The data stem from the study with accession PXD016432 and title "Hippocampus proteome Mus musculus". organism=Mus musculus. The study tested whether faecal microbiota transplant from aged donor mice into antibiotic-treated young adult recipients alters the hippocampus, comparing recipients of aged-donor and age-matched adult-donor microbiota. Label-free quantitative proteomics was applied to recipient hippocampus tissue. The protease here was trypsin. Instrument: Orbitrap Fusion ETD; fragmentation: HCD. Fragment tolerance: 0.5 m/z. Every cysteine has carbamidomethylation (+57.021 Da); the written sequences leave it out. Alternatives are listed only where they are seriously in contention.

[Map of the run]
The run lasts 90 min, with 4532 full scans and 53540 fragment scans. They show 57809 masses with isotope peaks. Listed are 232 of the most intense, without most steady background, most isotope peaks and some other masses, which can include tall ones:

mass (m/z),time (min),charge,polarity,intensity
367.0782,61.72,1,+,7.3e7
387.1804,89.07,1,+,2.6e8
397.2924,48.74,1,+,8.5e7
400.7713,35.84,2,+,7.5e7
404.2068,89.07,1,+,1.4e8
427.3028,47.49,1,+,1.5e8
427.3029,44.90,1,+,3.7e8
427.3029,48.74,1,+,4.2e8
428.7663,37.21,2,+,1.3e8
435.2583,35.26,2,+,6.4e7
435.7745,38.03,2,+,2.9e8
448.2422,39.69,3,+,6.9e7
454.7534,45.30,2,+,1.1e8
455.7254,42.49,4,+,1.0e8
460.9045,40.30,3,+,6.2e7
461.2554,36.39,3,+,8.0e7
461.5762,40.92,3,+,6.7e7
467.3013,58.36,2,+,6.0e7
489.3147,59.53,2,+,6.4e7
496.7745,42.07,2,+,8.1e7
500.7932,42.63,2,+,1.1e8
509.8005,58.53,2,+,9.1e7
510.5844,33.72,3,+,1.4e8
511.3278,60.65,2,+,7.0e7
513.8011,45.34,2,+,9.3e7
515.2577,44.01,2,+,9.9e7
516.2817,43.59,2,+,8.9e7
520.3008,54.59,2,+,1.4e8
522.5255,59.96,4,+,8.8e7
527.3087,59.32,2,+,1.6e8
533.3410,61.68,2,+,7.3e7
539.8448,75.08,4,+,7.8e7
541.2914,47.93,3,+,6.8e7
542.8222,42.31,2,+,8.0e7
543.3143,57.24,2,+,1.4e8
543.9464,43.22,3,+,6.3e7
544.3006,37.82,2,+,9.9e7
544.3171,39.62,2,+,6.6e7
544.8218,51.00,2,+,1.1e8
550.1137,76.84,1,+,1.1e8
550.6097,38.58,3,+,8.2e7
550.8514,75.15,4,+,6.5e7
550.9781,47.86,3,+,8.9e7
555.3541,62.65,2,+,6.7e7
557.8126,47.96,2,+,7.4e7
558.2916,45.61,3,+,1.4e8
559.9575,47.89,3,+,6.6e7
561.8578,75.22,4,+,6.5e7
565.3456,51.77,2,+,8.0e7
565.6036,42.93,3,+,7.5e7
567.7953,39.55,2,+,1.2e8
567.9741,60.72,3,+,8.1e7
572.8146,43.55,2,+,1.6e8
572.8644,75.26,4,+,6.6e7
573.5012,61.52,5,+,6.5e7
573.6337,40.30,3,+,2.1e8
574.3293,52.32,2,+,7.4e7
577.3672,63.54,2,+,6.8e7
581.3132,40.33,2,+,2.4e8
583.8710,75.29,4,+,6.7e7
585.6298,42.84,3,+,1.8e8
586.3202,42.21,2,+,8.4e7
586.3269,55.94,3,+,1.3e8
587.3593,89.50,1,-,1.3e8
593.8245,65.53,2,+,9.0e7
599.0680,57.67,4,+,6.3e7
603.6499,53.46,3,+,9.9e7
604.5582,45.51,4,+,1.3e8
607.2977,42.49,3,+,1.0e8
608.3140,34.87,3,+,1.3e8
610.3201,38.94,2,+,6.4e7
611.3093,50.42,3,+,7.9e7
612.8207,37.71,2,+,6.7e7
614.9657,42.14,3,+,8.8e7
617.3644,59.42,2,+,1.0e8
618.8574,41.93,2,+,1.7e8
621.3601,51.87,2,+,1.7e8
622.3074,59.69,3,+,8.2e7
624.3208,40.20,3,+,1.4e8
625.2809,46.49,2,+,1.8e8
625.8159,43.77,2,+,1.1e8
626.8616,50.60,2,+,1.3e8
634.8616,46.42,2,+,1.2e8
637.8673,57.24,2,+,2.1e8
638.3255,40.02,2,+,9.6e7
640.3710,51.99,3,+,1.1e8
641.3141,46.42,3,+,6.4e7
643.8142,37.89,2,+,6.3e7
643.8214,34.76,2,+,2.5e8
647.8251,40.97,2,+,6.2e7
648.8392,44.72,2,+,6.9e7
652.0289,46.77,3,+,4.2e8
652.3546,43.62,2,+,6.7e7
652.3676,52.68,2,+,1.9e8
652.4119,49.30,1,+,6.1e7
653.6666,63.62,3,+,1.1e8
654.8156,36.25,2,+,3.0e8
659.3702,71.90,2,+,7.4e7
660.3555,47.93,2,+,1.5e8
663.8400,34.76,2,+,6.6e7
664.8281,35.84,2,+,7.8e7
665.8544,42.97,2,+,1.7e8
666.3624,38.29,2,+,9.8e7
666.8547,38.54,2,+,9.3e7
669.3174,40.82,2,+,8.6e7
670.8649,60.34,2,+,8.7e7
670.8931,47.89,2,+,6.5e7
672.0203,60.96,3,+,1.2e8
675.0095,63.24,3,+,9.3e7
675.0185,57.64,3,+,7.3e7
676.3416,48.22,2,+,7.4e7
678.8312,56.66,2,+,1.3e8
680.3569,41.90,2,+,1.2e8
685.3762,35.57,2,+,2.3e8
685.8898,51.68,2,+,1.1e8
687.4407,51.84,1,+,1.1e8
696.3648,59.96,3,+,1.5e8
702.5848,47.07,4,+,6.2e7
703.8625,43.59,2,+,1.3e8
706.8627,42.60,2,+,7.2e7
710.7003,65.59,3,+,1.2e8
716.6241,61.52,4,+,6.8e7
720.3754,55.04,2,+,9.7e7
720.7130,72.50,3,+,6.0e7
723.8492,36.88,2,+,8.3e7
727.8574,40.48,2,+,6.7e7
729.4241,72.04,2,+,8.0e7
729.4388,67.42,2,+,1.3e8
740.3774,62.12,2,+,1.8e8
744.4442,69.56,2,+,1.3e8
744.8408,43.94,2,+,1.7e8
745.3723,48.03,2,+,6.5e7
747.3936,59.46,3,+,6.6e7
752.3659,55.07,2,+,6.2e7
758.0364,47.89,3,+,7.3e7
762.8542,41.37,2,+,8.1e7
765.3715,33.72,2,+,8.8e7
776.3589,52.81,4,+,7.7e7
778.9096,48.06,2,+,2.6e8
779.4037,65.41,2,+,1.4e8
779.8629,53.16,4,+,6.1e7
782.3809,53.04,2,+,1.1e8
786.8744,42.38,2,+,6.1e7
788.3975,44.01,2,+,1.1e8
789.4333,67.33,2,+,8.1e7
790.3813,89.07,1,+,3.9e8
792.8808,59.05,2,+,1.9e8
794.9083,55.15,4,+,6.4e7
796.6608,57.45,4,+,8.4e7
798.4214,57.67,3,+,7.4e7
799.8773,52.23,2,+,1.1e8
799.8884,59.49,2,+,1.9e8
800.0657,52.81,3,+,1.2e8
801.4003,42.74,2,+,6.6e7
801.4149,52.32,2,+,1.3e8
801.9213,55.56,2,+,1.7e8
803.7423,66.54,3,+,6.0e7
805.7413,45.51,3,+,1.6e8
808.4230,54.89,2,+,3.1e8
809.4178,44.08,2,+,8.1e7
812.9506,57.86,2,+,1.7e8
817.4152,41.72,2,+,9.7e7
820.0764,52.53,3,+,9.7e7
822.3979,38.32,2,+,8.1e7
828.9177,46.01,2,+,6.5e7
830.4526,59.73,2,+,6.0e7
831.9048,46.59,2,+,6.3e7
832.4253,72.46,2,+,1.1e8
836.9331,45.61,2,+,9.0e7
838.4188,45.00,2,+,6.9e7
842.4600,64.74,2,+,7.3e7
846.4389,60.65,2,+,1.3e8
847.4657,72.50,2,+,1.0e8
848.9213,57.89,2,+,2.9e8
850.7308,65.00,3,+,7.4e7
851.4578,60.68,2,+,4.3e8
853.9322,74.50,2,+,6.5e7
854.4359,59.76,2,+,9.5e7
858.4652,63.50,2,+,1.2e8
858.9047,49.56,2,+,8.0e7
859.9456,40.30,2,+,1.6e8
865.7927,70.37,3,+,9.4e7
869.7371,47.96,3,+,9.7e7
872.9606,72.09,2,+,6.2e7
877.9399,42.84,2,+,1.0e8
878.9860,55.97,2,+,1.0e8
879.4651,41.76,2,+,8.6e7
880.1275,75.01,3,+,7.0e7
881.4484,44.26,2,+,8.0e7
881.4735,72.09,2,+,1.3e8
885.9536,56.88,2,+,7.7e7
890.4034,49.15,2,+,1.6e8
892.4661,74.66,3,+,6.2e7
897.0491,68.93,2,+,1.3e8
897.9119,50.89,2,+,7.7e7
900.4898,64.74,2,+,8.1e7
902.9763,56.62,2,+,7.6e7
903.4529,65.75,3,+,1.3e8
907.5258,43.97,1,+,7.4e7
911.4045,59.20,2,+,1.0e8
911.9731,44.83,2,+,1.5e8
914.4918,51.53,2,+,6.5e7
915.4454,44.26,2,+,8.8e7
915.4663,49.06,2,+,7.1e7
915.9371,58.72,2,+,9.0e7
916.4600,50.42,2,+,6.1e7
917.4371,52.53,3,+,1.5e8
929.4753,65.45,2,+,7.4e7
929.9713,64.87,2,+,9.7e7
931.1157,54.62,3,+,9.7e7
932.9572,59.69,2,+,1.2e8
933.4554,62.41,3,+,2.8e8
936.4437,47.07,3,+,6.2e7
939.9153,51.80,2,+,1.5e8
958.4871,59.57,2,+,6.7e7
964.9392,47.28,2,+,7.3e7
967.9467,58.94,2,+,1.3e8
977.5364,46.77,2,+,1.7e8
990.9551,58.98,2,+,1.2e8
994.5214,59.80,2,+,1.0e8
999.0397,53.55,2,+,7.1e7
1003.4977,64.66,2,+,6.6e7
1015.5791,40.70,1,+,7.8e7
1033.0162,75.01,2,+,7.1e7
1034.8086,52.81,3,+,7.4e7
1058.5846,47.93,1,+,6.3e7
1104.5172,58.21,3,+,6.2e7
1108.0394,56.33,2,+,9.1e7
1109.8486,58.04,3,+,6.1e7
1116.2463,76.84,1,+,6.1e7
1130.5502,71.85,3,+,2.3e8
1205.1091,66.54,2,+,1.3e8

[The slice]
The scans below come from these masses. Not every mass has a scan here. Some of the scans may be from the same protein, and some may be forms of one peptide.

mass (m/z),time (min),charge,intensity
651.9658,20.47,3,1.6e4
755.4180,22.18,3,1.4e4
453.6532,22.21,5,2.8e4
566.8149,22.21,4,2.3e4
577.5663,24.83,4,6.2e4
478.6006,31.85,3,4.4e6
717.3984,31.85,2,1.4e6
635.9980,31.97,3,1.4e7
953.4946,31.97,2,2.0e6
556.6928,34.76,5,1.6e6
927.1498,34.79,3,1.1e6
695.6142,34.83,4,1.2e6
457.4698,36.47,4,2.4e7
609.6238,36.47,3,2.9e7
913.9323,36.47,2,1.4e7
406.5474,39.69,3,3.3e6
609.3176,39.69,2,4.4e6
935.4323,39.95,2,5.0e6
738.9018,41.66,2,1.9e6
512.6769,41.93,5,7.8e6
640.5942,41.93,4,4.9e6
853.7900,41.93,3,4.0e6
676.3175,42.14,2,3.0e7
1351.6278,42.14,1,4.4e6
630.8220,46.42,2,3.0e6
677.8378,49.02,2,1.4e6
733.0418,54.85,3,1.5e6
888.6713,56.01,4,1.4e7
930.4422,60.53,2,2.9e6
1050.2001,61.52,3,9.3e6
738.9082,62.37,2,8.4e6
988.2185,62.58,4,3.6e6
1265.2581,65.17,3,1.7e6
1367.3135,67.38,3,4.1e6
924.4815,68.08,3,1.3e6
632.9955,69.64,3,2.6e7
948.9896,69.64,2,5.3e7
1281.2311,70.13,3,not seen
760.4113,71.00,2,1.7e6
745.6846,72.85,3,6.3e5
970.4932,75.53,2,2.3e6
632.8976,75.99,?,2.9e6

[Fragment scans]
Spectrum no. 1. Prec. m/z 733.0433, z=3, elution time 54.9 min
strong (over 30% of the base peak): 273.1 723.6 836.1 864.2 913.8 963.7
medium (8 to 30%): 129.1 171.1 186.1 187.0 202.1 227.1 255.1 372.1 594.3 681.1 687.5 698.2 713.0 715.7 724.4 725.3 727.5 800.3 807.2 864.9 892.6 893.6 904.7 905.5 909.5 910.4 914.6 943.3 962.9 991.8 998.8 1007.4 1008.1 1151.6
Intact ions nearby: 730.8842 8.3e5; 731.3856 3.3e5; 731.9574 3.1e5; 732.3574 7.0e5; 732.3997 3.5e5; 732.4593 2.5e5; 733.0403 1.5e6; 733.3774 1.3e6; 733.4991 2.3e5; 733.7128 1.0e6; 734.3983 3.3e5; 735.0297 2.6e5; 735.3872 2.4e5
Fragment matches:
* 129.1 = y(1)-H2O
* 186.1 = y(2)-H2O
* 202.1 = b(2)
* 255.1 = b(3)-H2O
* 273.1 = b(3)
* 372.1 = b(4)
* 594.3 = y(5)
* 807.2 = y(14)^2
* 864.2 = y(15)^2
* 904.7 = y(16)-H2O^2
* 909.5 = y(8)
* 913.8 = y(16)^2
* 962.9 = y(17)^2
* 998.8 = y(18)^2
* 1151.6 = y(10)
Candidate sequences:
#1 [Carbamyl]-GTAVVNGEFKELSLDDFKGK, 0.35
#2 something unlisted, 0.65

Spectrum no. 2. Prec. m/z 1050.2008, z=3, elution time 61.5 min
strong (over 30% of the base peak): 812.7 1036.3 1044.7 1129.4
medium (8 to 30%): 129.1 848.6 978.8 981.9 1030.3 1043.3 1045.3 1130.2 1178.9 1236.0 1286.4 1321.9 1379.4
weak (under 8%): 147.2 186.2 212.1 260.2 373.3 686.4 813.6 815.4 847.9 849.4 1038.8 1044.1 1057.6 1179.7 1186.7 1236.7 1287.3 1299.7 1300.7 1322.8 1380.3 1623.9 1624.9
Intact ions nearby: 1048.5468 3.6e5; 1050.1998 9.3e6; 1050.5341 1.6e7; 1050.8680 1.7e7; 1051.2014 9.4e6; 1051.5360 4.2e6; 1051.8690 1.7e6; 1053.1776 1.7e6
Fragment matches:
* 129.1 = y(1)-H2O
* 147.2 = y(1)
* 260.2 = y(2)
* 373.3 = y(3)
* 686.4 = y(6)
* 812.7 = y(14)^2
* 815.4 = y(7)
* 847.9 = y(15)^2
* 978.8 = y(18)^2
* 981.9 = b(19)^2
* 1036.3 = a(10)
* 1043.3 = y(19)^2
* 1057.6 = y(9)
* 1129.4 = y(21)^2
* 1178.9 = y(22)^2
* 1186.7 = y(10)
* 1236.0 = y(23)^2
* 1286.4 = y(24)^2
* 1299.7 = y(11)
* 1300.7 = y(11) M+1
* 1321.9 = y(25)^2
* 1379.4 = y(26)^2
* 1623.9 = y(14)
* 1624.9 = y(14) M+1
Candidate sequences:
#1 [Carbamyl]-YGKDATNVGDEGGFAPNILENKEALELLK, 0.50
#2 YGK[Carbamyl]DATNVGDEGGFAPNILENKEALELLK, 0.25
#3 something unlisted, 0.25
Localization is not certain.

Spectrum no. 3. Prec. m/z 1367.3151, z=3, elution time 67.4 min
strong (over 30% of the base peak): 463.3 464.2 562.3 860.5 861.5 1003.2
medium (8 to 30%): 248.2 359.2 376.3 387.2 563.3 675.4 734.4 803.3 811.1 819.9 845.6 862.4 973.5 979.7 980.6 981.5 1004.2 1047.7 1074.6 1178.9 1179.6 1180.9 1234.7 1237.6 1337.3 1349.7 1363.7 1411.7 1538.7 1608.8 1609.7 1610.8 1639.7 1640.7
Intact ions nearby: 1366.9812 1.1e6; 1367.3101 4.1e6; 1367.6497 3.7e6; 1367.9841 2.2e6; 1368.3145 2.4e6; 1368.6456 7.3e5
Fragment matches:
* 248.2 = y(2)
* 359.2 = y(3)-NH3
* 376.3 = y(3)
* 463.3 = y(4)
* 464.2 = y(4) M+1
* 562.3 = y(5)
* 563.3 = y(5) M+1
* 675.4 = y(6)
* 734.4 = b(6)-NH3
* 860.5 = y(8)
* 861.5 = y(8) M+1
* 973.5 = y(9)
* 1074.6 = y(10)
* 1178.9 = y(22)^2
* 1234.7 = y(11)
* 1363.7 = y(12)
* 1538.7 = b(14)-NH3
* 1608.8 = y(15)
* 1609.7 = y(15) M+1
* 1639.7 = b(15)-NH3 or b(31)-H2O^2
Candidate sequences:
#1 QPLQFHVFDAEDGATSPSSDTFLGSTECTLGQIVSQTK picked at isotope +1, 0.90

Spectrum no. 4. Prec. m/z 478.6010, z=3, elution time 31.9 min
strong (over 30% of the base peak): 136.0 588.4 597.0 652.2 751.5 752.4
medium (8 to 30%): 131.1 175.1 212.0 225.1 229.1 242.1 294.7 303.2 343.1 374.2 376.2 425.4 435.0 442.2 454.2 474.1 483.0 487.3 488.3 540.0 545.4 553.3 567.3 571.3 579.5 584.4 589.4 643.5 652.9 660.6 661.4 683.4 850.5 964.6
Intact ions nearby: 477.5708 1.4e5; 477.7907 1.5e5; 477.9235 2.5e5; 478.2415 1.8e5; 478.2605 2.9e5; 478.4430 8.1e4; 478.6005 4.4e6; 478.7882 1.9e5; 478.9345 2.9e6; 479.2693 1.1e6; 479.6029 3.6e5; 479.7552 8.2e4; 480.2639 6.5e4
Fragment matches:
* 136.0 = Imm-Y
* 175.1 = y(1)
* 225.1 = b(2)-NH3
* 242.1 = b(2)
* 294.7 = y(5)^2
* 303.2 = y(2)
* 374.2 = y(3)
* 376.2 = y(6)^2
* 483.0 = y(8)^2
* 487.3 = y(4)
* 488.3 = y(4) M+1
* 540.0 = y(9)^2
* 567.3 = b(5)-NH3
* 584.4 = b(5)
* 588.4 = y(5)
* 589.4 = y(5) M+1
* 597.0 = y(10)^2
* 683.4 = b(6)
* 751.5 = y(6)
* 752.4 = y(6) M+1
* 850.5 = y(7)
* 964.6 = y(8)
Candidate sequences:
#1 LQNNNVYTIAKR, 0.99

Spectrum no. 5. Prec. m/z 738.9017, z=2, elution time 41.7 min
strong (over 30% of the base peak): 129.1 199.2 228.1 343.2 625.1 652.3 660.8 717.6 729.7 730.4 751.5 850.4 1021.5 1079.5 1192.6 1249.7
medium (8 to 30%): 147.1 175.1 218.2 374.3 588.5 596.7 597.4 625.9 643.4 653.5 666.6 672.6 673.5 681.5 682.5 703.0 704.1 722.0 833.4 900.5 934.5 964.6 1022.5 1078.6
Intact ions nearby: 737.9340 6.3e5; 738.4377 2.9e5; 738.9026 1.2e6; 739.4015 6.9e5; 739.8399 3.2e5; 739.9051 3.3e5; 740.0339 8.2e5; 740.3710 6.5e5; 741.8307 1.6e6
Relative to scan 4, the neutral mass is about 43.01 Da heavier. Recurring here: scan 4's y(1), y(3), y(5), y(6), y(7), y(8) and y(10)^2.
Fragment matches:
* 129.1 = a(1)
* 175.1 = y(1)
* 374.3 = y(3)
* 588.5 = y(5)
* 596.7 = y(10)^2
* 660.8 = y(11)^2
* 729.7 = precursor-H2O^2
* 751.5 = y(6)
* 833.4 = y(7)-NH3
* 850.4 = y(7)
* 964.6 = y(8)
* 1078.6 = y(9)
* 1192.6 = y(10)
Candidate sequences:
#1 [Carbamyl]-LQNNNVYTIAKR, 0.85
#2 something unlisted, 0.15

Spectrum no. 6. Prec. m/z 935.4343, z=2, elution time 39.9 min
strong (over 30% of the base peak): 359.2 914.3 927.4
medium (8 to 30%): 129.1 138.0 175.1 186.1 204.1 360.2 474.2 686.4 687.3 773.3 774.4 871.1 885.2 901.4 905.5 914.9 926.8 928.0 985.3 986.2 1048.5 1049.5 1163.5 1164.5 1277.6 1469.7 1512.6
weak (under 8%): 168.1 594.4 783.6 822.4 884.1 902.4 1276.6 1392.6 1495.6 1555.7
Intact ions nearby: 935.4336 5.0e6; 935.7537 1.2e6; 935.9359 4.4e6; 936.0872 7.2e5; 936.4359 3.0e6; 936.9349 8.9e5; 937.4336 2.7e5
Fragment matches:
* 175.1 = y(1)
* 359.2 = y(3)
* 360.2 = y(3) M+1
* 474.2 = y(4)
* 594.4 = b(5)
* 686.4 = y(6)
* 687.3 = y(6) M+1
* 773.3 = y(7)
* 774.4 = y(7) M+1
* 822.4 = b(7)
* 901.4 = y(8)
* 902.4 = y(8) M+1
* 1048.5 = y(9)
* 1049.5 = y(9) M+1
* 1163.5 = y(10)
* 1164.5 = y(10) M+1
* 1276.6 = y(11)
Candidate sequences:
#1 [Carbamyl]-SGKYDLDFKSPDDPSR, 0.75
#2 SGK[Carbamyl]YDLDFKSPDDPSR, 0.10
Localization is not certain.

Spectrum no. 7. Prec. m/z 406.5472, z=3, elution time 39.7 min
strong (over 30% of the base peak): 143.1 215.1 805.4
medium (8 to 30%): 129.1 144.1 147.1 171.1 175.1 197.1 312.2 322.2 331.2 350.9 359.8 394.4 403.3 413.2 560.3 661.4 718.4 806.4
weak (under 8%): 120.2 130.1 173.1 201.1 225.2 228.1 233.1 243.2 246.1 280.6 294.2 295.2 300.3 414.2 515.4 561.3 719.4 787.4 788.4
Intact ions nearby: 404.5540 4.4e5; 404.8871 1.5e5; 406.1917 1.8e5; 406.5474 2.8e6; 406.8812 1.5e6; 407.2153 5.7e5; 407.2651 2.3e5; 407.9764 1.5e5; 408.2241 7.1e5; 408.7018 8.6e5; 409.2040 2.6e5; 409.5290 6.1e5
Fragment matches:
* 143.1 = a(2)
* 171.1 = b(2)
* 175.1 = y(1)
* 215.1 = y(5)-H2O^3
* 280.6 = y(4)^2
* 294.2 = y(2)-H2O
* 300.3 = b(3)
* 312.2 = y(2)
* 322.2 = y(5)-H2O^2
* 331.2 = y(5)^2
* 350.9 = y(6)-H2O^2
* 359.8 = y(6)^2
* 394.4 = b(8)-H2O^2 or y(7)-H2O^2
* 403.3 = y(7)^2 or b(8)^2
* 413.2 = y(3) or b(4)
* 515.4 = y(9)-H2O^2
* 560.3 = y(4)
* 561.3 = y(4) M+1
* 661.4 = y(5)
* 718.4 = y(6)
* 719.4 = y(6) M+1
* 805.4 = y(7) or b(8)
Candidate sequences:
#1 GLEISGTFTHR, 0.99

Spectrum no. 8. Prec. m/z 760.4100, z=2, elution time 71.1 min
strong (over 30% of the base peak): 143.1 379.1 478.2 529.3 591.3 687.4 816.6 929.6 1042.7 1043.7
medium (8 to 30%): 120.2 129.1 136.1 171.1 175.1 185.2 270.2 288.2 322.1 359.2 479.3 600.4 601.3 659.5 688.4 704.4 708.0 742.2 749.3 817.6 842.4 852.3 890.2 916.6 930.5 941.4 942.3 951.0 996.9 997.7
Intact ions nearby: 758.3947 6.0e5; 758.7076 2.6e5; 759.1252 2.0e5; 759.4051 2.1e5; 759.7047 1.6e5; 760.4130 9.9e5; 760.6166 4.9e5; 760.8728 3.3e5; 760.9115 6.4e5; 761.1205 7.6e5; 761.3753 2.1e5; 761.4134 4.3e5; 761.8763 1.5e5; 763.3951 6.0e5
Fragment matches:
* 136.1 = Imm-Y
* 175.1 = y(1)
* 270.2 = y(2)-H2O
* 288.2 = y(2)
* 322.1 = b(2)
* 359.2 = y(3)
* 379.1 = b(3)
* 478.2 = b(4)
* 479.3 = b(4) M+1
* 529.3 = y(5)
* 591.3 = b(5)
* 600.4 = y(6)
* 687.4 = y(7)
* 688.4 = y(7) M+1
* 704.4 = b(6)
* 816.6 = y(8)
* 817.6 = y(8) M+1
* 929.6 = y(9)
* 930.5 = y(9) M+1
* 1042.7 = y(10)
* 1043.7 = y(10) M+1
Candidate sequences:
#1 [Carbamyl]-DYGVLLESAGIALR, 0.85
#2 something unlisted, 0.15

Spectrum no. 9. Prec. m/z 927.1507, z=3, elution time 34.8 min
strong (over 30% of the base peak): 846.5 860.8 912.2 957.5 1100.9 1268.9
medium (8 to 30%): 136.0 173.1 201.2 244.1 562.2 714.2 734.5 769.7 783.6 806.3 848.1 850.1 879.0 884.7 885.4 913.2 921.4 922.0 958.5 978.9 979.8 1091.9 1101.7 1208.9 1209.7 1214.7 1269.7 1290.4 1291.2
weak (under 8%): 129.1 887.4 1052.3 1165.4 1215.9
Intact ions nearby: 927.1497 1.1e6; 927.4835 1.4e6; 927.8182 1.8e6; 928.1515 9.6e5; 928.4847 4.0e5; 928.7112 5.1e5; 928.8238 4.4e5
Fragment matches:
* 129.1 = y(1)-H2O
* 136.0 = Imm-Y
* 173.1 = a(2)
* 201.2 = b(2)
* 244.1 = y(2)
* 562.2 = b(5)-H2O
* 783.6 = b(13)^2
* 806.3 = b(7)-H2O or y(21)^3
* 846.5 = b(22)^3
* 848.1 = b(14)^2
* 850.1 = y(15)^2
* 860.8 = y(22)^3 or y(8)
* 912.2 = b(15)^2
* 921.4 = precursor-H2O^3
* 957.5 = y(9)
* 958.5 = y(9) M+1
* 978.9 = y(17)^2
* 1052.3 = y(18)^2
* 1100.9 = y(19)^2
* 1165.4 = y(20)^2
* 1208.9 = y(21)^2
* 1214.7 = y(11)
* 1215.9 = y(11) M+1
* 1268.9 = b(22)^2
* 1290.4 = y(22)^2
Candidate sequences:
#1 SLYSEPFKECPKVEKPSVQSSKPK, 0.99

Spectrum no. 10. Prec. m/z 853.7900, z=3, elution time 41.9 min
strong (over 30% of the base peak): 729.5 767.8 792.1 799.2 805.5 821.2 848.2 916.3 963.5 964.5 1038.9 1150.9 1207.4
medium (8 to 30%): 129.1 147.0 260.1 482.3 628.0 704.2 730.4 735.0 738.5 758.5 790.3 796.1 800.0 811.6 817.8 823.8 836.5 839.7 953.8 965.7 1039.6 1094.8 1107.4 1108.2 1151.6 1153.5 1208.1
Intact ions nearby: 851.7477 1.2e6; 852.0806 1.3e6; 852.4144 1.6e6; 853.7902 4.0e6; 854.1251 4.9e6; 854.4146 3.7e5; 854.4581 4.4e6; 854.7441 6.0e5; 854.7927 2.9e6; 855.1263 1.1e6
Fragment matches:
* 129.1 = y(1)-H2O
* 147.0 = y(1)
* 260.1 = y(2)
* 482.3 = y(8)^2
* 628.0 = b(11)^2
* 704.2 = y(12)^2
* 729.5 = y(6)
* 735.0 = b(13)^2
* 738.5 = y(19)^3
* 767.8 = b(20)^3
* 792.1 = y(20)^3
* 799.2 = b(14)^2
* 805.5 = b(21)^3
* 821.2 = y(21)^3
* 839.7 = y(14)^2
* 916.3 = b(16)^2
* 953.8 = y(16)^2
* 963.5 = y(8)
* 1038.9 = y(18)^2
* 1107.4 = y(19)^2
* 1150.9 = b(20)^2
* 1153.5 = b(10)
* 1207.4 = b(21)^2
Candidate sequences:
#1 VSCHGLLDRDTLTKPHPCVLLK, 0.99

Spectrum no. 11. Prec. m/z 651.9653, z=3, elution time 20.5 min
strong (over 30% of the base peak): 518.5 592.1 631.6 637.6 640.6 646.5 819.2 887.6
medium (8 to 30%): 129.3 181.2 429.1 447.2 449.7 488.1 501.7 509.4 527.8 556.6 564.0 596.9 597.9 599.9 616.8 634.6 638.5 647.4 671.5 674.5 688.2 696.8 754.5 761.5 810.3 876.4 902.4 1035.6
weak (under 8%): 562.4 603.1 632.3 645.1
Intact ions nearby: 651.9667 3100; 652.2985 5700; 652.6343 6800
Fragment matches:
* 181.2 = b(1)
* 429.1 = b(3)-H2O
* 447.2 = b(3)
* 449.7 = y(7)^2
* 509.4 = y(8)-H2O^2
* 518.5 = y(8)^2
* 562.4 = b(4)
* 592.1 = y(14)^3
* 640.6 = b(10)^2
* 674.5 = y(5)
* 696.8 = y(11)^2
* 754.5 = y(12)^2
* 761.5 = y(6)
* 819.2 = y(13)^2
* 887.6 = y(14)^2
* 1035.6 = y(8)
Candidate sequences:
#1 [Carbamyl]-HHEDEIDHHSKEIER, 0.70
#2 something unlisted, 0.30

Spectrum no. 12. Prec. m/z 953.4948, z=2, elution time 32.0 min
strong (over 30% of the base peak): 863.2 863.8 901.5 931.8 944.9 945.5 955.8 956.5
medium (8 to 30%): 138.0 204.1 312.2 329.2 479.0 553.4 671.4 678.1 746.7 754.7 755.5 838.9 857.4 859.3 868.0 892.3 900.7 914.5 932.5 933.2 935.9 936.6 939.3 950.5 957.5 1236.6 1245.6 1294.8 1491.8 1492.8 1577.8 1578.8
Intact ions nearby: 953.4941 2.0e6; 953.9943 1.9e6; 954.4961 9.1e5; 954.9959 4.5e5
Fragment matches:
* 312.2 = y(3)-NH3
* 329.2 = y(3)
* 553.4 = y(6)-NH3
* 671.4 = y(7)
* 678.1 = y(13)^2
* 838.9 = y(17)^2
* 932.5 = b(11)-H2O
* 944.9 = precursor-H2O^2
* 950.5 = b(11)
* 956.5 = y(9)
* 957.5 = y(9) M+1
* 1491.8 = y(15)-NH3
* 1577.8 = b(17)
Candidate sequences:
#1 ATGPAPGPSVDRETVAAPGR, 0.90

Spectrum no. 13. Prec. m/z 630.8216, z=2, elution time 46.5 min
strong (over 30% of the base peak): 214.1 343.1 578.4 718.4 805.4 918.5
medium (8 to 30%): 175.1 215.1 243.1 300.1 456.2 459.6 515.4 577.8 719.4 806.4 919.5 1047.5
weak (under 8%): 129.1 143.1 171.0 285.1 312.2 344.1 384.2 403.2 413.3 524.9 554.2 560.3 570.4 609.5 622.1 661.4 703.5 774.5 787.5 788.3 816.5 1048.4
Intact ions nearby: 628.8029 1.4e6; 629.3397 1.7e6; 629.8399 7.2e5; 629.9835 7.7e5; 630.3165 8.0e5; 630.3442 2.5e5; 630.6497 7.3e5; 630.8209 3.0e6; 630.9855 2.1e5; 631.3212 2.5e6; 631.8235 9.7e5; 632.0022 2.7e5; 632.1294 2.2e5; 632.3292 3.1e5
Relative to scan 7, the neutral mass is about 43.01 Da heavier. Recurring here: scan 7's y(1), y(2), y(4), y(5) and y(6). Shifted by that mass: scan 7's b(2) to 214.1, b(3) to 343.1.
Fragment matches:
* 175.1 = y(1)
* 214.1 = b(2)
* 312.2 = y(2)
* 343.1 = b(3)
* 403.2 = y(7)^2
* 413.3 = y(3)
* 456.2 = b(4)
* 459.6 = y(8)^2
* 515.4 = y(9)-H2O^2 or a(5)
* 560.3 = y(4)
* 661.4 = y(5)
* 718.4 = y(6)
* 719.4 = y(6) M+1
* 787.5 = y(7)-H2O
* 788.3 = y(7)-NH3
* 805.4 = y(7)
* 806.4 = y(7) M+1
* 918.5 = y(8)
* 919.5 = y(8) M+1
* 1047.5 = y(9)
* 1048.4 = y(9) M+1
Candidate sequences:
#1 [Carbamyl]-GLEISGTFTHR, 0.85
#2 something unlisted, 0.15

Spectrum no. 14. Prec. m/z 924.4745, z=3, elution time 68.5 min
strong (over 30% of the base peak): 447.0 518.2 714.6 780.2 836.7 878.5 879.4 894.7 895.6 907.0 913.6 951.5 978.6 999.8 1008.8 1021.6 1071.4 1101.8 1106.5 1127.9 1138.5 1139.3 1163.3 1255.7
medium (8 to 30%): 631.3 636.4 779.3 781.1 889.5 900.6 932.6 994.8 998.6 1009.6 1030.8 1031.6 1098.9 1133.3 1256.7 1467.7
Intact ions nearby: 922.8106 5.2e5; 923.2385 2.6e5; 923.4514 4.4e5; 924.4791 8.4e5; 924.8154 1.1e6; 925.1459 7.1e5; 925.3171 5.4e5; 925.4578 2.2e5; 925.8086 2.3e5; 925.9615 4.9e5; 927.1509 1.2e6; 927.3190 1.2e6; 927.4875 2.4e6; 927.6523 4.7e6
Fragment matches:
* 447.0 = b(4)
* 518.2 = b(5)
* 631.3 = b(6)
* 714.6 = y(20)^3
* 913.6 = y(17)^2
* 1021.6 = y(19)^2
* 1071.4 = y(20)^2
* 1101.8 = y(9)
* 1127.9 = y(21)^2
* 1163.3 = y(22)^2
* 1255.7 = y(11)
* 1256.7 = y(11) M+1
* 1467.7 = y(13)
Candidate sequences:
#1 [Carbamyl]-GGCEAIVDTGTSLLVGPVEEVKELQK, 0.40
#2 something unlisted, 0.60

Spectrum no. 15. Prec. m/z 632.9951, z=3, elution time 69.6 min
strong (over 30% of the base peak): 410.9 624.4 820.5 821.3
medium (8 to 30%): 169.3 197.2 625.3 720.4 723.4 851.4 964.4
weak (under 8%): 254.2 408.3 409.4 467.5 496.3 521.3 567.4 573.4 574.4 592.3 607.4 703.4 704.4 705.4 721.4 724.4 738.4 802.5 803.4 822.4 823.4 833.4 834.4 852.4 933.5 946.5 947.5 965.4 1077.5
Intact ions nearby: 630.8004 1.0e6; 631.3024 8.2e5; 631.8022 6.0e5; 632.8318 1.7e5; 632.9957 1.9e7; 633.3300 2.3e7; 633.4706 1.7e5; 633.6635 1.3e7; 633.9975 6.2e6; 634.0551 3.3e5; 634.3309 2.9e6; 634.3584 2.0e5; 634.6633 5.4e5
Fragment matches:
* 409.4 = y(3)
* 410.9 = y(8)^2
* 467.5 = y(9)^2
* 496.3 = y(4)
* 567.4 = y(5)
* 573.4 = b(5)
* 607.4 = y(6)-NH3
* 624.4 = y(6)
* 625.3 = y(6) M+1
* 703.4 = b(6)-NH3
* 704.4 = b(6)-NH3 M+1
* 705.4 = y(7)-H2O
* 720.4 = b(6)
* 721.4 = b(6) M+1
* 723.4 = y(7)
* 724.4 = y(7) M+1
* 802.5 = y(8)-H2O
* 803.4 = y(8)-NH3
* 820.5 = y(8)
* 821.3 = y(8) M+1
* 833.4 = b(7)-H2O
* 851.4 = b(7)
* 852.4 = b(7) M+1
* 933.5 = y(9)
* 946.5 = b(8)-H2O
* 947.5 = b(8)-NH3
* 964.4 = b(8)
* 965.4 = b(8) M+1
* 1077.5 = b(9)
Candidate sequences:
#1 LAMQEFMILPVGASSFR, 0.99

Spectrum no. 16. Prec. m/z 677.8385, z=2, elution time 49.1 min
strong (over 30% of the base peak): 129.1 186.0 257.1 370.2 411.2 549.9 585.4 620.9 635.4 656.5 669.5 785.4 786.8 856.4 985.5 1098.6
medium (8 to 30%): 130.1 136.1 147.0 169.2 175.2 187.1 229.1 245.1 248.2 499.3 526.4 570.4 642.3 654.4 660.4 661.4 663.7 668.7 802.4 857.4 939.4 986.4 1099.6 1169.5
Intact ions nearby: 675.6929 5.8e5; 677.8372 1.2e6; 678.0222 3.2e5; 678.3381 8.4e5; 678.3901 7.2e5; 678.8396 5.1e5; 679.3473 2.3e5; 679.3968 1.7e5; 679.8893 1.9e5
Fragment matches:
* 129.1 = y(1)-H2O
* 136.1 = Imm-Y
* 147.0 = y(1)
* 186.0 = b(2)
* 229.1 = a(3)
* 248.2 = y(2)
* 257.1 = b(3)
* 370.2 = b(4)
* 411.2 = y(3)
* 499.3 = b(5)
* 526.4 = y(4)
* 549.9 = y(9)^2
* 570.4 = b(6)
* 585.4 = y(10)^2
* 620.9 = y(11)^2
* 654.4 = y(5)
* 668.7 = precursor-H2O^2
* 785.4 = y(6)
* 856.4 = y(7)
* 857.4 = y(7) M+1
* 985.5 = y(8)
* 986.4 = y(8) M+1
* 1098.6 = y(9)
* 1099.6 = y(9) M+1
* 1169.5 = y(10)
Candidate sequences:
#1 [Carbamyl]-AAALEAMKDYTK, 0.90

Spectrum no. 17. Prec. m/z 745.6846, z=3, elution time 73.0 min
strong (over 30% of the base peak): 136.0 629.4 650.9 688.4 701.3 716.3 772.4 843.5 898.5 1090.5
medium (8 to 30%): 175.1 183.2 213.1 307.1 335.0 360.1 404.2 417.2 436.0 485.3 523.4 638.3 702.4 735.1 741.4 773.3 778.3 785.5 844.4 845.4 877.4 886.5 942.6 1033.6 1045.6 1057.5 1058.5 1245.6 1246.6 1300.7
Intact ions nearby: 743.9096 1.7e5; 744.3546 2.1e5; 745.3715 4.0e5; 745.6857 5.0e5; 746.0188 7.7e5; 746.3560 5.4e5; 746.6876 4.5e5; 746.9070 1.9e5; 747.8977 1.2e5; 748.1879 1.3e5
Fragment matches:
* 136.0 = Imm-Y
* 175.1 = y(1)
* 307.1 = a(3)
* 335.0 = b(3)
* 485.3 = y(3)
* 638.3 = b(12)-H2O^2
* 701.3 = y(5)
* 702.4 = y(5) M+1
* 772.4 = y(6)
* 773.3 = y(6) M+1
* 778.3 = b(7)
* 843.5 = y(7)
* 844.4 = y(7) M+1
* 877.4 = b(8)
* 942.6 = y(8)
* 1057.5 = y(9)
* 1058.5 = y(9) M+1
* 1245.6 = y(11)
* 1246.6 = y(11) M+1
Candidate sequences:
#1 [Carbamyl]-AGYTDQVVIGMDVAASEFYR, 0.75
#2 something unlisted, 0.25

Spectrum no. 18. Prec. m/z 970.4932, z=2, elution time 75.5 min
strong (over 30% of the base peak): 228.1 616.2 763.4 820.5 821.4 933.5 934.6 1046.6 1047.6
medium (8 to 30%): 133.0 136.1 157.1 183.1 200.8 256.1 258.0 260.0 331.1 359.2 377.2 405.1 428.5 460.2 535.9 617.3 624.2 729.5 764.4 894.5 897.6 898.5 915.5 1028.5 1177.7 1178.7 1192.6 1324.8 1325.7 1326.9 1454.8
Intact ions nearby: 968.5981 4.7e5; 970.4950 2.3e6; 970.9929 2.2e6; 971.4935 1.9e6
Compared with scan 15, the neutral mass is about 43.01 Da heavier. The peaks in common include scan 15's y(6), y(8) and y(9). Shifted by that mass: that scan's b(5) to 616.2, b(6) to 763.4, b(7) to 894.5.
Fragment matches:
* 157.1 = b(1)
* 228.1 = b(2)
* 331.1 = a(3)
* 359.2 = b(3)
* 616.2 = b(5)
* 617.3 = b(5) M+1
* 624.2 = y(6)
* 763.4 = b(6)
* 764.4 = b(6) M+1
* 820.5 = y(8)
* 821.4 = y(8) M+1
* 894.5 = b(7)
* 915.5 = y(9)-H2O
* 933.5 = y(9)
* 934.6 = y(9) M+1
* 1046.6 = y(10)
* 1177.7 = y(11)
* 1324.8 = y(12)
* 1325.7 = y(12) M+1
Candidate sequences:
#1 [Carbamyl]-LAMQEFMILPVGASSFR, 0.90

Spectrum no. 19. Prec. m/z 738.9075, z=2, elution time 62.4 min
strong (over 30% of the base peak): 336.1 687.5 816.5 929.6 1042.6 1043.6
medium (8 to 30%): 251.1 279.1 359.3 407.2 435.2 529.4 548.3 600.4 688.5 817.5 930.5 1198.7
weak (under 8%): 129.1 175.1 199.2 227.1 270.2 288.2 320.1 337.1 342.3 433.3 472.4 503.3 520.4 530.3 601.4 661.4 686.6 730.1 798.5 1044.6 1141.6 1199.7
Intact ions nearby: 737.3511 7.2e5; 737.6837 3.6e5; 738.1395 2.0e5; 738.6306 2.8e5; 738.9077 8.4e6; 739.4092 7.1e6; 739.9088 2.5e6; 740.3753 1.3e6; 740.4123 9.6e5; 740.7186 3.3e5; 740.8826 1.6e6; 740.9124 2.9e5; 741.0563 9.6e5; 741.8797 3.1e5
Against scan 8, this peptide measures about 43.00 Da lighter. The peaks in common include scan 8's y(2), y(3), y(5), y(6), y(7), y(8), y(9) and y(10). Shifted by that mass: that scan's b(2) to 279.1, b(3) to 336.1, b(4) to 435.2, b(5) to 548.3, b(6) to 661.4.
Fragment matches:
* 175.1 = y(1)
* 251.1 = a(2)
* 270.2 = y(2)-H2O
* 279.1 = b(2)
* 288.2 = y(2)
* 336.1 = b(3)
* 342.3 = y(3)-NH3
* 359.3 = y(3)
* 407.2 = a(4)
* 435.2 = b(4)
* 472.4 = y(4)
* 520.4 = a(5)
* 529.4 = y(5)
* 548.3 = b(5)
* 600.4 = y(6)
* 601.4 = y(6) M+1
* 661.4 = b(6)
* 687.5 = y(7)
* 688.5 = y(7) M+1
* 730.1 = precursor-H2O^2
* 798.5 = y(8)-H2O
* 816.5 = y(8)
* 817.5 = y(8) M+1
* 929.6 = y(9)
* 930.5 = y(9) M+1
* 1042.6 = y(10)
* 1043.6 = y(10) M+1
* 1141.6 = y(11)
* 1198.7 = y(12)
* 1199.7 = y(12) M+1
Candidate sequences:
#1 DYGVLLESAGIALR, 0.99

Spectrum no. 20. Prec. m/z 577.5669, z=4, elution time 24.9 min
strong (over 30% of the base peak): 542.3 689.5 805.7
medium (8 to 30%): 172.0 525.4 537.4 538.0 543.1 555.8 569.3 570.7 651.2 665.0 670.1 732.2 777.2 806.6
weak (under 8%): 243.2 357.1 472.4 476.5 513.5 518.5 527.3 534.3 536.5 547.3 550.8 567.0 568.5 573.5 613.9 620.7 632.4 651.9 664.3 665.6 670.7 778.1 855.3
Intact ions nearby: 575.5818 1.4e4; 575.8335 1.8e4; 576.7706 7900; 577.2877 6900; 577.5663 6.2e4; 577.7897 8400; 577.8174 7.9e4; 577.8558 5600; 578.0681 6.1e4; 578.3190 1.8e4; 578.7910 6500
Fragment matches:
* 172.0 = b(2)
* 243.2 = b(3)
* 357.1 = b(5)
* 570.7 = y(16)^3
* 651.2 = y(20)^3
* 689.5 = y(22)^3
* 777.2 = y(14)^2
* 805.7 = y(15)^2
* 855.3 = y(16)^2
Candidate sequences:
#1 [Carbamyl]-AGAGGGGGAVGPQPSAKPRPKPPPR, 0.35
#2 something unlisted, 0.65

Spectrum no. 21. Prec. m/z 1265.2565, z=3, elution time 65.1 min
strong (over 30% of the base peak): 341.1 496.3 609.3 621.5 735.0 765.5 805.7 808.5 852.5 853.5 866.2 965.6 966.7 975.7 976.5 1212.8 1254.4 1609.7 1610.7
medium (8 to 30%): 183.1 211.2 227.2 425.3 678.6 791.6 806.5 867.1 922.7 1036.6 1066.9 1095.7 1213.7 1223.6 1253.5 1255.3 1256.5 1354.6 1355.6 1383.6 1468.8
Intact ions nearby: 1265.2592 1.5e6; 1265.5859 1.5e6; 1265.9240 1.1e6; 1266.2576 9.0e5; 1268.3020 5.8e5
Fragment matches:
* 183.1 = a(2)
* 211.2 = b(2)
* 425.3 = y(3)
* 496.3 = y(4)
* 609.3 = y(5)
* 765.5 = y(7)
* 791.6 = b(14)^2
* 805.7 = y(14)^2
* 852.5 = y(8)
* 853.5 = y(8) M+1
* 922.7 = b(16)^2
* 965.6 = y(9)
* 975.7 = y(17)^2
* 1223.6 = y(11)
* 1354.6 = b(12)
* 1355.6 = b(12) M+1
* 1383.6 = y(12)
* 1609.7 = y(14)
* 1610.7 = y(14) M+1
Candidate sequences:
#1 IPPNFEVSHDFAINFDPENPECEEISGVIASYR picked at isotope +1, 0.50
#2 IPPN[Deamidated]FEVSHDFAINFDPENPECEEISGVIASYR, 0.30
#3 something unlisted, 0.20

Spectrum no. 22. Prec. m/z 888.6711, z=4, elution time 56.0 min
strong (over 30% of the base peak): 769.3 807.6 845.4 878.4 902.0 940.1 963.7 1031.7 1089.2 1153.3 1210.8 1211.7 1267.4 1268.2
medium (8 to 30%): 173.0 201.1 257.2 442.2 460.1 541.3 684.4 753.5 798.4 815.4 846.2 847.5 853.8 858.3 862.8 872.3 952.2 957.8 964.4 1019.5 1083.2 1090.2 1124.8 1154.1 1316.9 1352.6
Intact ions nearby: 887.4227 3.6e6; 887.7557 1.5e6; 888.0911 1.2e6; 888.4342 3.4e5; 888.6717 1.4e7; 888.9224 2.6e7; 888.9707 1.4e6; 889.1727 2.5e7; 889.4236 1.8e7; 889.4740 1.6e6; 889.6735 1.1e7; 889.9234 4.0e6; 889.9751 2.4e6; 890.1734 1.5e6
Fragment matches: none made
Candidate sequences: unknown

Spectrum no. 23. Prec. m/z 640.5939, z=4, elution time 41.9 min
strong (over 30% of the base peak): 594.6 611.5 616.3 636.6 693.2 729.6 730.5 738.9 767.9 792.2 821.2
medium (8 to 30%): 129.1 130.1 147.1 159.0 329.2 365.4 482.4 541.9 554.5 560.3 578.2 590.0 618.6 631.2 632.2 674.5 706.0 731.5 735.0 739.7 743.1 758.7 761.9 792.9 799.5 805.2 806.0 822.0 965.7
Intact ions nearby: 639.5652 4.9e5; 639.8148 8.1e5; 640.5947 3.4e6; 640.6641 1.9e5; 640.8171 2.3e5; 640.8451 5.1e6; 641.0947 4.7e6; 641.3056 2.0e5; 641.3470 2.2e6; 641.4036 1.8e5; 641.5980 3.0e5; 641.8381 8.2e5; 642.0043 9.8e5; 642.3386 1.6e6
Same neutral mass as scan 10, at another charge and at about the same time. Shared peaks include scan 10's b(13)^2, b(21)^3, y(1), y(6), y(8)^2, y(19)^3 and y(20)^3.
Fragment matches:
* 129.1 = y(1)-H2O
* 147.1 = y(1)
* 159.0 = a(2)
* 329.2 = b(3)-H2O
* 365.4 = y(6)^2
* 482.4 = y(8)^2
* 560.3 = y(14)^3
* 729.6 = y(6)
* 735.0 = b(13)^2
* 738.9 = y(19)^3
* 792.2 = y(20)^3
* 805.2 = b(21)^3
Candidate sequences:
#1 VSCHGLLDRDTLTKPHPCVLLK, 0.99

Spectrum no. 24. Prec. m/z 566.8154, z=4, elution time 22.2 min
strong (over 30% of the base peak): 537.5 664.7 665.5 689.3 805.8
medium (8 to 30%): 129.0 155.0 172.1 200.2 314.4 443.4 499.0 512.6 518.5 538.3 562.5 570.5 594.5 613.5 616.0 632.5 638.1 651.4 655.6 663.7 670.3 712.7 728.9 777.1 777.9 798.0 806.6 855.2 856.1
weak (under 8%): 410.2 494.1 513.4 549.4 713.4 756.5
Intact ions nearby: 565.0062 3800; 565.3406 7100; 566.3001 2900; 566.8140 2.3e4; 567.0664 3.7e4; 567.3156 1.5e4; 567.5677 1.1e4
Fragment matches:
* 200.2 = b(3)
* 314.4 = b(5)
* 594.5 = y(5) or y(17)^3
* 613.5 = y(18)^3
* 632.5 = y(19)^3
* 655.6 = b(10)
* 664.7 = y(12)^2
* 689.3 = y(22)^3
* 712.7 = b(11)
* 728.9 = y(13)^2
* 777.1 = y(14)^2
* 805.8 = y(15)^2
* 855.2 = y(16)^2
Candidate sequences:
#1 AGAGGGGGAVGPQPSAKPRPKPPPR, 0.99

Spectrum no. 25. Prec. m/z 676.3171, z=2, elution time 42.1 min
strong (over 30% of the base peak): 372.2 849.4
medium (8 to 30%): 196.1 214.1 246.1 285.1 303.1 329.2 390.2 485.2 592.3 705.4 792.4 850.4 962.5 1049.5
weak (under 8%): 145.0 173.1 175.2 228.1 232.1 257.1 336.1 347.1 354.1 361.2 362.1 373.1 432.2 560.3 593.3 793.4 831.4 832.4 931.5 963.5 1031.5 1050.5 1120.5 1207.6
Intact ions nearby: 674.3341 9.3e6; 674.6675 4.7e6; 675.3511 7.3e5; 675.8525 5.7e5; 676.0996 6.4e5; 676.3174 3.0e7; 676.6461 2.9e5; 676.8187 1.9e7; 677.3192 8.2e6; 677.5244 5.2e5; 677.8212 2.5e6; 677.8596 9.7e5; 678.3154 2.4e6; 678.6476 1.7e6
Fragment matches:
* 145.0 = b(1)
* 175.2 = y(1)
* 214.1 = b(2)-H2O
* 228.1 = y(2)-H2O
* 232.1 = b(2)
* 246.1 = y(2)
* 285.1 = b(3)-H2O
* 303.1 = b(3)
* 361.2 = y(3)
* 372.2 = b(4)-H2O
* 390.2 = b(4)
* 432.2 = y(4)
* 485.2 = b(5)-H2O
* 560.3 = b(6)
* 592.3 = y(5)
* 593.3 = y(5) M+1
* 705.4 = y(6)
* 792.4 = y(7)
* 793.4 = y(7) M+1
* 831.4 = y(8)-H2O
* 849.4 = y(8)
* 850.4 = y(8) M+1
* 962.5 = y(9)
* 1031.5 = y(10)-H2O
* 1049.5 = y(10)
* 1050.5 = y(10) M+1
* 1120.5 = y(11)
* 1207.6 = y(12)
Candidate sequences:
#1 [Carbamyl]-TSASIGSLCADAR, 0.90

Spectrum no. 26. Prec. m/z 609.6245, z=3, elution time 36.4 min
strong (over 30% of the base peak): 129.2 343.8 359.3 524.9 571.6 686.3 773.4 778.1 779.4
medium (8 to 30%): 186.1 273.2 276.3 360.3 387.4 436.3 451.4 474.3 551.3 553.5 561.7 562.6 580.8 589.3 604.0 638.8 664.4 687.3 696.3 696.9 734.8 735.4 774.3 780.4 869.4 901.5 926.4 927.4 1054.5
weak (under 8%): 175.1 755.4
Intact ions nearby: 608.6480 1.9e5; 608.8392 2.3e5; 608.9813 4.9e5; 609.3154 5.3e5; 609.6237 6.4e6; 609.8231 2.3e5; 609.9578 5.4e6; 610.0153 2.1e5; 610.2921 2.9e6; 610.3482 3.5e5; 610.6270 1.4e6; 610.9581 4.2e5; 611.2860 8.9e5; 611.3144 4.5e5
Fragment matches:
* 175.1 = y(1)
* 273.2 = b(3)
* 276.3 = b(5)^2
* 343.8 = y(6)^2
* 359.3 = y(3)
* 360.3 = y(3) M+1
* 387.4 = y(7)^2
* 436.3 = b(4)
* 451.4 = y(8)^2
* 474.3 = y(4)
* 524.9 = y(9)^2
* 551.3 = b(5)
* 561.7 = y(14)^3
* 571.6 = b(10)^2
* 580.8 = y(15)^3
* 589.3 = y(5)
* 604.0 = precursor-H2O^3
* 638.8 = y(11)^2
* 664.4 = b(6)
* 686.3 = y(6)
* 687.3 = y(6) M+1
* 696.3 = y(12)^2
* 734.8 = b(13)^2
* 755.4 = y(7)-H2O
* 773.4 = y(7)
* 774.3 = y(7) M+1
* 778.1 = y(13)^2
* 779.4 = b(7)
* 780.4 = b(7) M+1
* 901.5 = y(8)
* 926.4 = b(8)
* 927.4 = b(8) M+1
* 1054.5 = b(9)
Candidate sequences:
#1 SGKYDLDFKSPDDPSR, 0.99

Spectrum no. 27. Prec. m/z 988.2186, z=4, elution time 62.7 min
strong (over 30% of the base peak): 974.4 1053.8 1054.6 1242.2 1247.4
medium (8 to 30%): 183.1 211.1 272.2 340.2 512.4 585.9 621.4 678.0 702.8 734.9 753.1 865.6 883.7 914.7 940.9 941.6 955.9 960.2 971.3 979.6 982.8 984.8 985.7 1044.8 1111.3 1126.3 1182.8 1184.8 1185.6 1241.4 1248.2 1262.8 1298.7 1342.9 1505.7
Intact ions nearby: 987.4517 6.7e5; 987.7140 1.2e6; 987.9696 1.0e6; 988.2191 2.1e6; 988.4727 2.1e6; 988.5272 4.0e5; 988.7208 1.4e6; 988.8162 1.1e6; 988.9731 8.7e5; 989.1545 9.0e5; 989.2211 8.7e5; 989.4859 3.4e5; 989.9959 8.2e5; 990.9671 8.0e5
Fragment matches:
* 183.1 = a(2)
* 211.1 = b(2)
* 678.0 = b(12)^2
* 702.8 = y(18)^3
* 883.7 = y(15)^2 or y(23)-H2O^3
* 1053.8 = y(18)^2
* 1111.3 = y(19)^2
* 1184.8 = y(20)^2
* 1505.7 = b(26)-H2O^2
Candidate sequences:
#1 IPPNFEVSHDFAINFDPENPECEEISGVIASYRR picked at isotope +1, 0.40
#2 IPPNFEVSHDFAINFDPEN[Deamidated]PECEEISGVIASYRR, 0.25
#3 IPPNFEVSHDFAIN[Deamidated]FDPENPECEEISGVIASYRR, 0.10
#4 something unlisted, 0.25

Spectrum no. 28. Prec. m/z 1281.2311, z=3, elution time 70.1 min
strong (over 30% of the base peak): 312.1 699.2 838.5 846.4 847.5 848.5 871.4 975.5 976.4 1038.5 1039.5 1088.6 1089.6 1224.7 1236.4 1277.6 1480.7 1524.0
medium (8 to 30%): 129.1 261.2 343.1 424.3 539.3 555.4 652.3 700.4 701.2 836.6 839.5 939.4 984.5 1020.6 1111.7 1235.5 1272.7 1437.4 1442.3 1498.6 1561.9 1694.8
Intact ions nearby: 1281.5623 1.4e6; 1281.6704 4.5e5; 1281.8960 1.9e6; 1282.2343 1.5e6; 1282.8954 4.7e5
Fragment matches:
* 129.1 = y(1)-H2O
* 261.2 = y(2)
* 343.1 = b(4)-H2O
* 424.3 = y(3)
* 539.3 = y(4)
* 652.3 = b(6)
* 699.2 = y(5)
* 700.4 = y(5) M+1
* 836.6 = b(16)^2
* 838.5 = b(7)
* 839.5 = b(7) M+1
* 846.4 = y(6)
* 847.5 = y(13)^2
* 939.4 = b(8)
* 975.5 = y(7)
* 1020.6 = b(9)-H2O
* 1038.5 = b(9)
* 1088.6 = y(8)
* 1235.5 = y(9)
* 1498.6 = b(28)^2
Candidate sequences:
#1 DSTGKYWTVGSDSSVTSSSDTPVDFFLEFCDYNK, 0.90

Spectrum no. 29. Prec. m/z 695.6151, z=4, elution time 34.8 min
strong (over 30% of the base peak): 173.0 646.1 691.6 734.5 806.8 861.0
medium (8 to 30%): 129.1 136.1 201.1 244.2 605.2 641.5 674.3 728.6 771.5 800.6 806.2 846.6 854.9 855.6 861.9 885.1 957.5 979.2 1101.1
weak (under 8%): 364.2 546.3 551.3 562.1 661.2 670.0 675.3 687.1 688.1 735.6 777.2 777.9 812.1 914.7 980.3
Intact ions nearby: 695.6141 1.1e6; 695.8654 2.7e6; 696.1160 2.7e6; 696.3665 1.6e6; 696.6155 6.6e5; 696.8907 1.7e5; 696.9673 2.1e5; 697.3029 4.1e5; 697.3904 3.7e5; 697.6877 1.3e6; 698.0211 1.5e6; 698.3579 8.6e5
Same neutral mass as scan 9, at another charge and at about the same time. Recurring here: that scan's b(2), y(2) and y(9).
Fragment matches:
* 129.1 = y(1)-H2O
* 136.1 = Imm-Y
* 173.0 = a(2)
* 201.1 = b(2)
* 244.2 = y(2)
* 364.2 = b(3)
* 546.3 = y(5)
* 674.3 = y(6)
* 675.3 = y(6) M+1
* 777.2 = y(20)^3
* 806.2 = y(21)^3 or b(7)-H2O
* 914.7 = y(16)^2
* 957.5 = y(9)
Candidate sequences:
#1 SLYSEPFKECPKVEKPSVQSSKPK, 0.90

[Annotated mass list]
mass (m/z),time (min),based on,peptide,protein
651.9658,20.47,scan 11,[Carbamyl]-HHEDEIDHHSKEIER (uncertain),"Atp5if1, if the peptide is right"
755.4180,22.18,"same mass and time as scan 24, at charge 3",AGAGGGGGAVGPQPSAKPRPKPPPR,Cenpv
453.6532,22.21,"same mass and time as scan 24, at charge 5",AGAGGGGGAVGPQPSAKPRPKPPPR,Cenpv
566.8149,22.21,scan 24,AGAGGGGGAVGPQPSAKPRPKPPPR,Cenpv
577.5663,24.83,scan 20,[Carbamyl]-AGAGGGGGAVGPQPSAKPRPKPPPR (only a guess),"Cenpv, if the peptide is right"
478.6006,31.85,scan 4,LQNNNVYTIAKR,Ap2b1
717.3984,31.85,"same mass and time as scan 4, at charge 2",LQNNNVYTIAKR,Ap2b1
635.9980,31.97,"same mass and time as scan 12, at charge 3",ATGPAPGPSVDRETVAAPGR,Map6
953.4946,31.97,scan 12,ATGPAPGPSVDRETVAAPGR,Map6
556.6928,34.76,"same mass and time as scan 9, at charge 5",SLYSEPFKECPKVEKPSVQSSKPK,Map6
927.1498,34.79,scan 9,SLYSEPFKECPKVEKPSVQSSKPK,Map6
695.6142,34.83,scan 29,SLYSEPFKECPKVEKPSVQSSKPK,Map6
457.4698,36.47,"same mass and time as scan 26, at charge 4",SGKYDLDFKSPDDPSR,Eno1
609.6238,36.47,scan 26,SGKYDLDFKSPDDPSR,Eno1
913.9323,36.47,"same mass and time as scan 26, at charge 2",SGKYDLDFKSPDDPSR,Eno1
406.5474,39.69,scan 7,GLEISGTFTHR,Ap2b1
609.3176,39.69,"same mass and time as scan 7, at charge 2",GLEISGTFTHR,Ap2b1
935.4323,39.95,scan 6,[Carbamyl]-SGKYDLDFKSPDDPSR (site uncertain),Eno1
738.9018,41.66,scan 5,[Carbamyl]-LQNNNVYTIAKR,Ap2b1
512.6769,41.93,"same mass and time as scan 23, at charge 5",VSCHGLLDRDTLTKPHPCVLLK,Cpne6
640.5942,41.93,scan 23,VSCHGLLDRDTLTKPHPCVLLK,Cpne6
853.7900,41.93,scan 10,VSCHGLLDRDTLTKPHPCVLLK,Cpne6
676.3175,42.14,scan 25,[Carbamyl]-TSASIGSLCADAR,Plp1
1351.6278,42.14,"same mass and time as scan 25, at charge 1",[Carbamyl]-TSASIGSLCADAR,Plp1
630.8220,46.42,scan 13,[Carbamyl]-GLEISGTFTHR,Ap2b1
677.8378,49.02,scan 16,[Carbamyl]-AAALEAMKDYTK,Stip1
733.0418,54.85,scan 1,[Carbamyl]-GTAVVNGEFKELSLDDFKGK (only a guess),"Prdx3, if the peptide is right"
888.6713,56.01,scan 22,no label,-
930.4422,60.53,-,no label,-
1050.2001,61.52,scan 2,[Carbamyl]-YGKDATNVGDEGGFAPNILENKEALELLK (only a guess),"Eno1, if the peptide is right"
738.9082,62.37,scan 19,DYGVLLESAGIALR,Prdx3
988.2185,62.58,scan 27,IPPNFEVSHDFAINFDPENPECEEISGVIASYRR picked at isotope +1 (only a guess),"Cpne6, if the peptide is right"
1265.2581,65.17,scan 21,IPPNFEVSHDFAINFDPENPECEEISGVIASYR picked at isotope +1 (modification uncertain),Cpne6
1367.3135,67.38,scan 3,QPLQFHVFDAEDGATSPSSDTFLGSTECTLGQIVSQTK picked at isotope +1,Cpne6
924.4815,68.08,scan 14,[Carbamyl]-GGCEAIVDTGTSLLVGPVEEVKELQK (only a guess),"Ctsd, if the peptide is right"
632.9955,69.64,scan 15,LAMQEFMILPVGASSFR,Eno1
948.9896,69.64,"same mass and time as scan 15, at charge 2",LAMQEFMILPVGASSFR,Eno1
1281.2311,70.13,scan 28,DSTGKYWTVGSDSSVTSSSDTPVDFFLEFCDYNK,Fscn1
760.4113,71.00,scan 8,[Carbamyl]-DYGVLLESAGIALR,Prdx3
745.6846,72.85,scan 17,[Carbamyl]-AGYTDQVVIGMDVAASEFYR (uncertain),"Eno1, if the peptide is right"
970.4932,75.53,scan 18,[Carbamyl]-LAMQEFMILPVGASSFR,Eno1
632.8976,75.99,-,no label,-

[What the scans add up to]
- Scans 3, 10, 21 and 23: 3 peptides of Copine-6 (Cpne6, Q9Z140). These scans cover residues 26-47, 85-122 and 366-398 of its 557 residues. Scan 27 may belong here too.
- Scans 4, 5, 7 and 13: 2 peptides of AP-2 complex subunit beta (Ap2b1, Q9DBG3). These scans cover residues 722-732 and 868-879 of its 937 residues.
- Scans 6, 15, 18 and 26: 2 peptides of Alpha-enolase (Eno1, P17182). These scans cover residues 163-179 and 254-269 of its 434 residues. Scans 2 and 17 may belong here too.
- Scans 9, 12 and 29: 2 peptides of Microtubule-associated protein 6 (Map6, Q7TSJ2). These scans cover residues 78-97 and 491-514 of its 906 residues.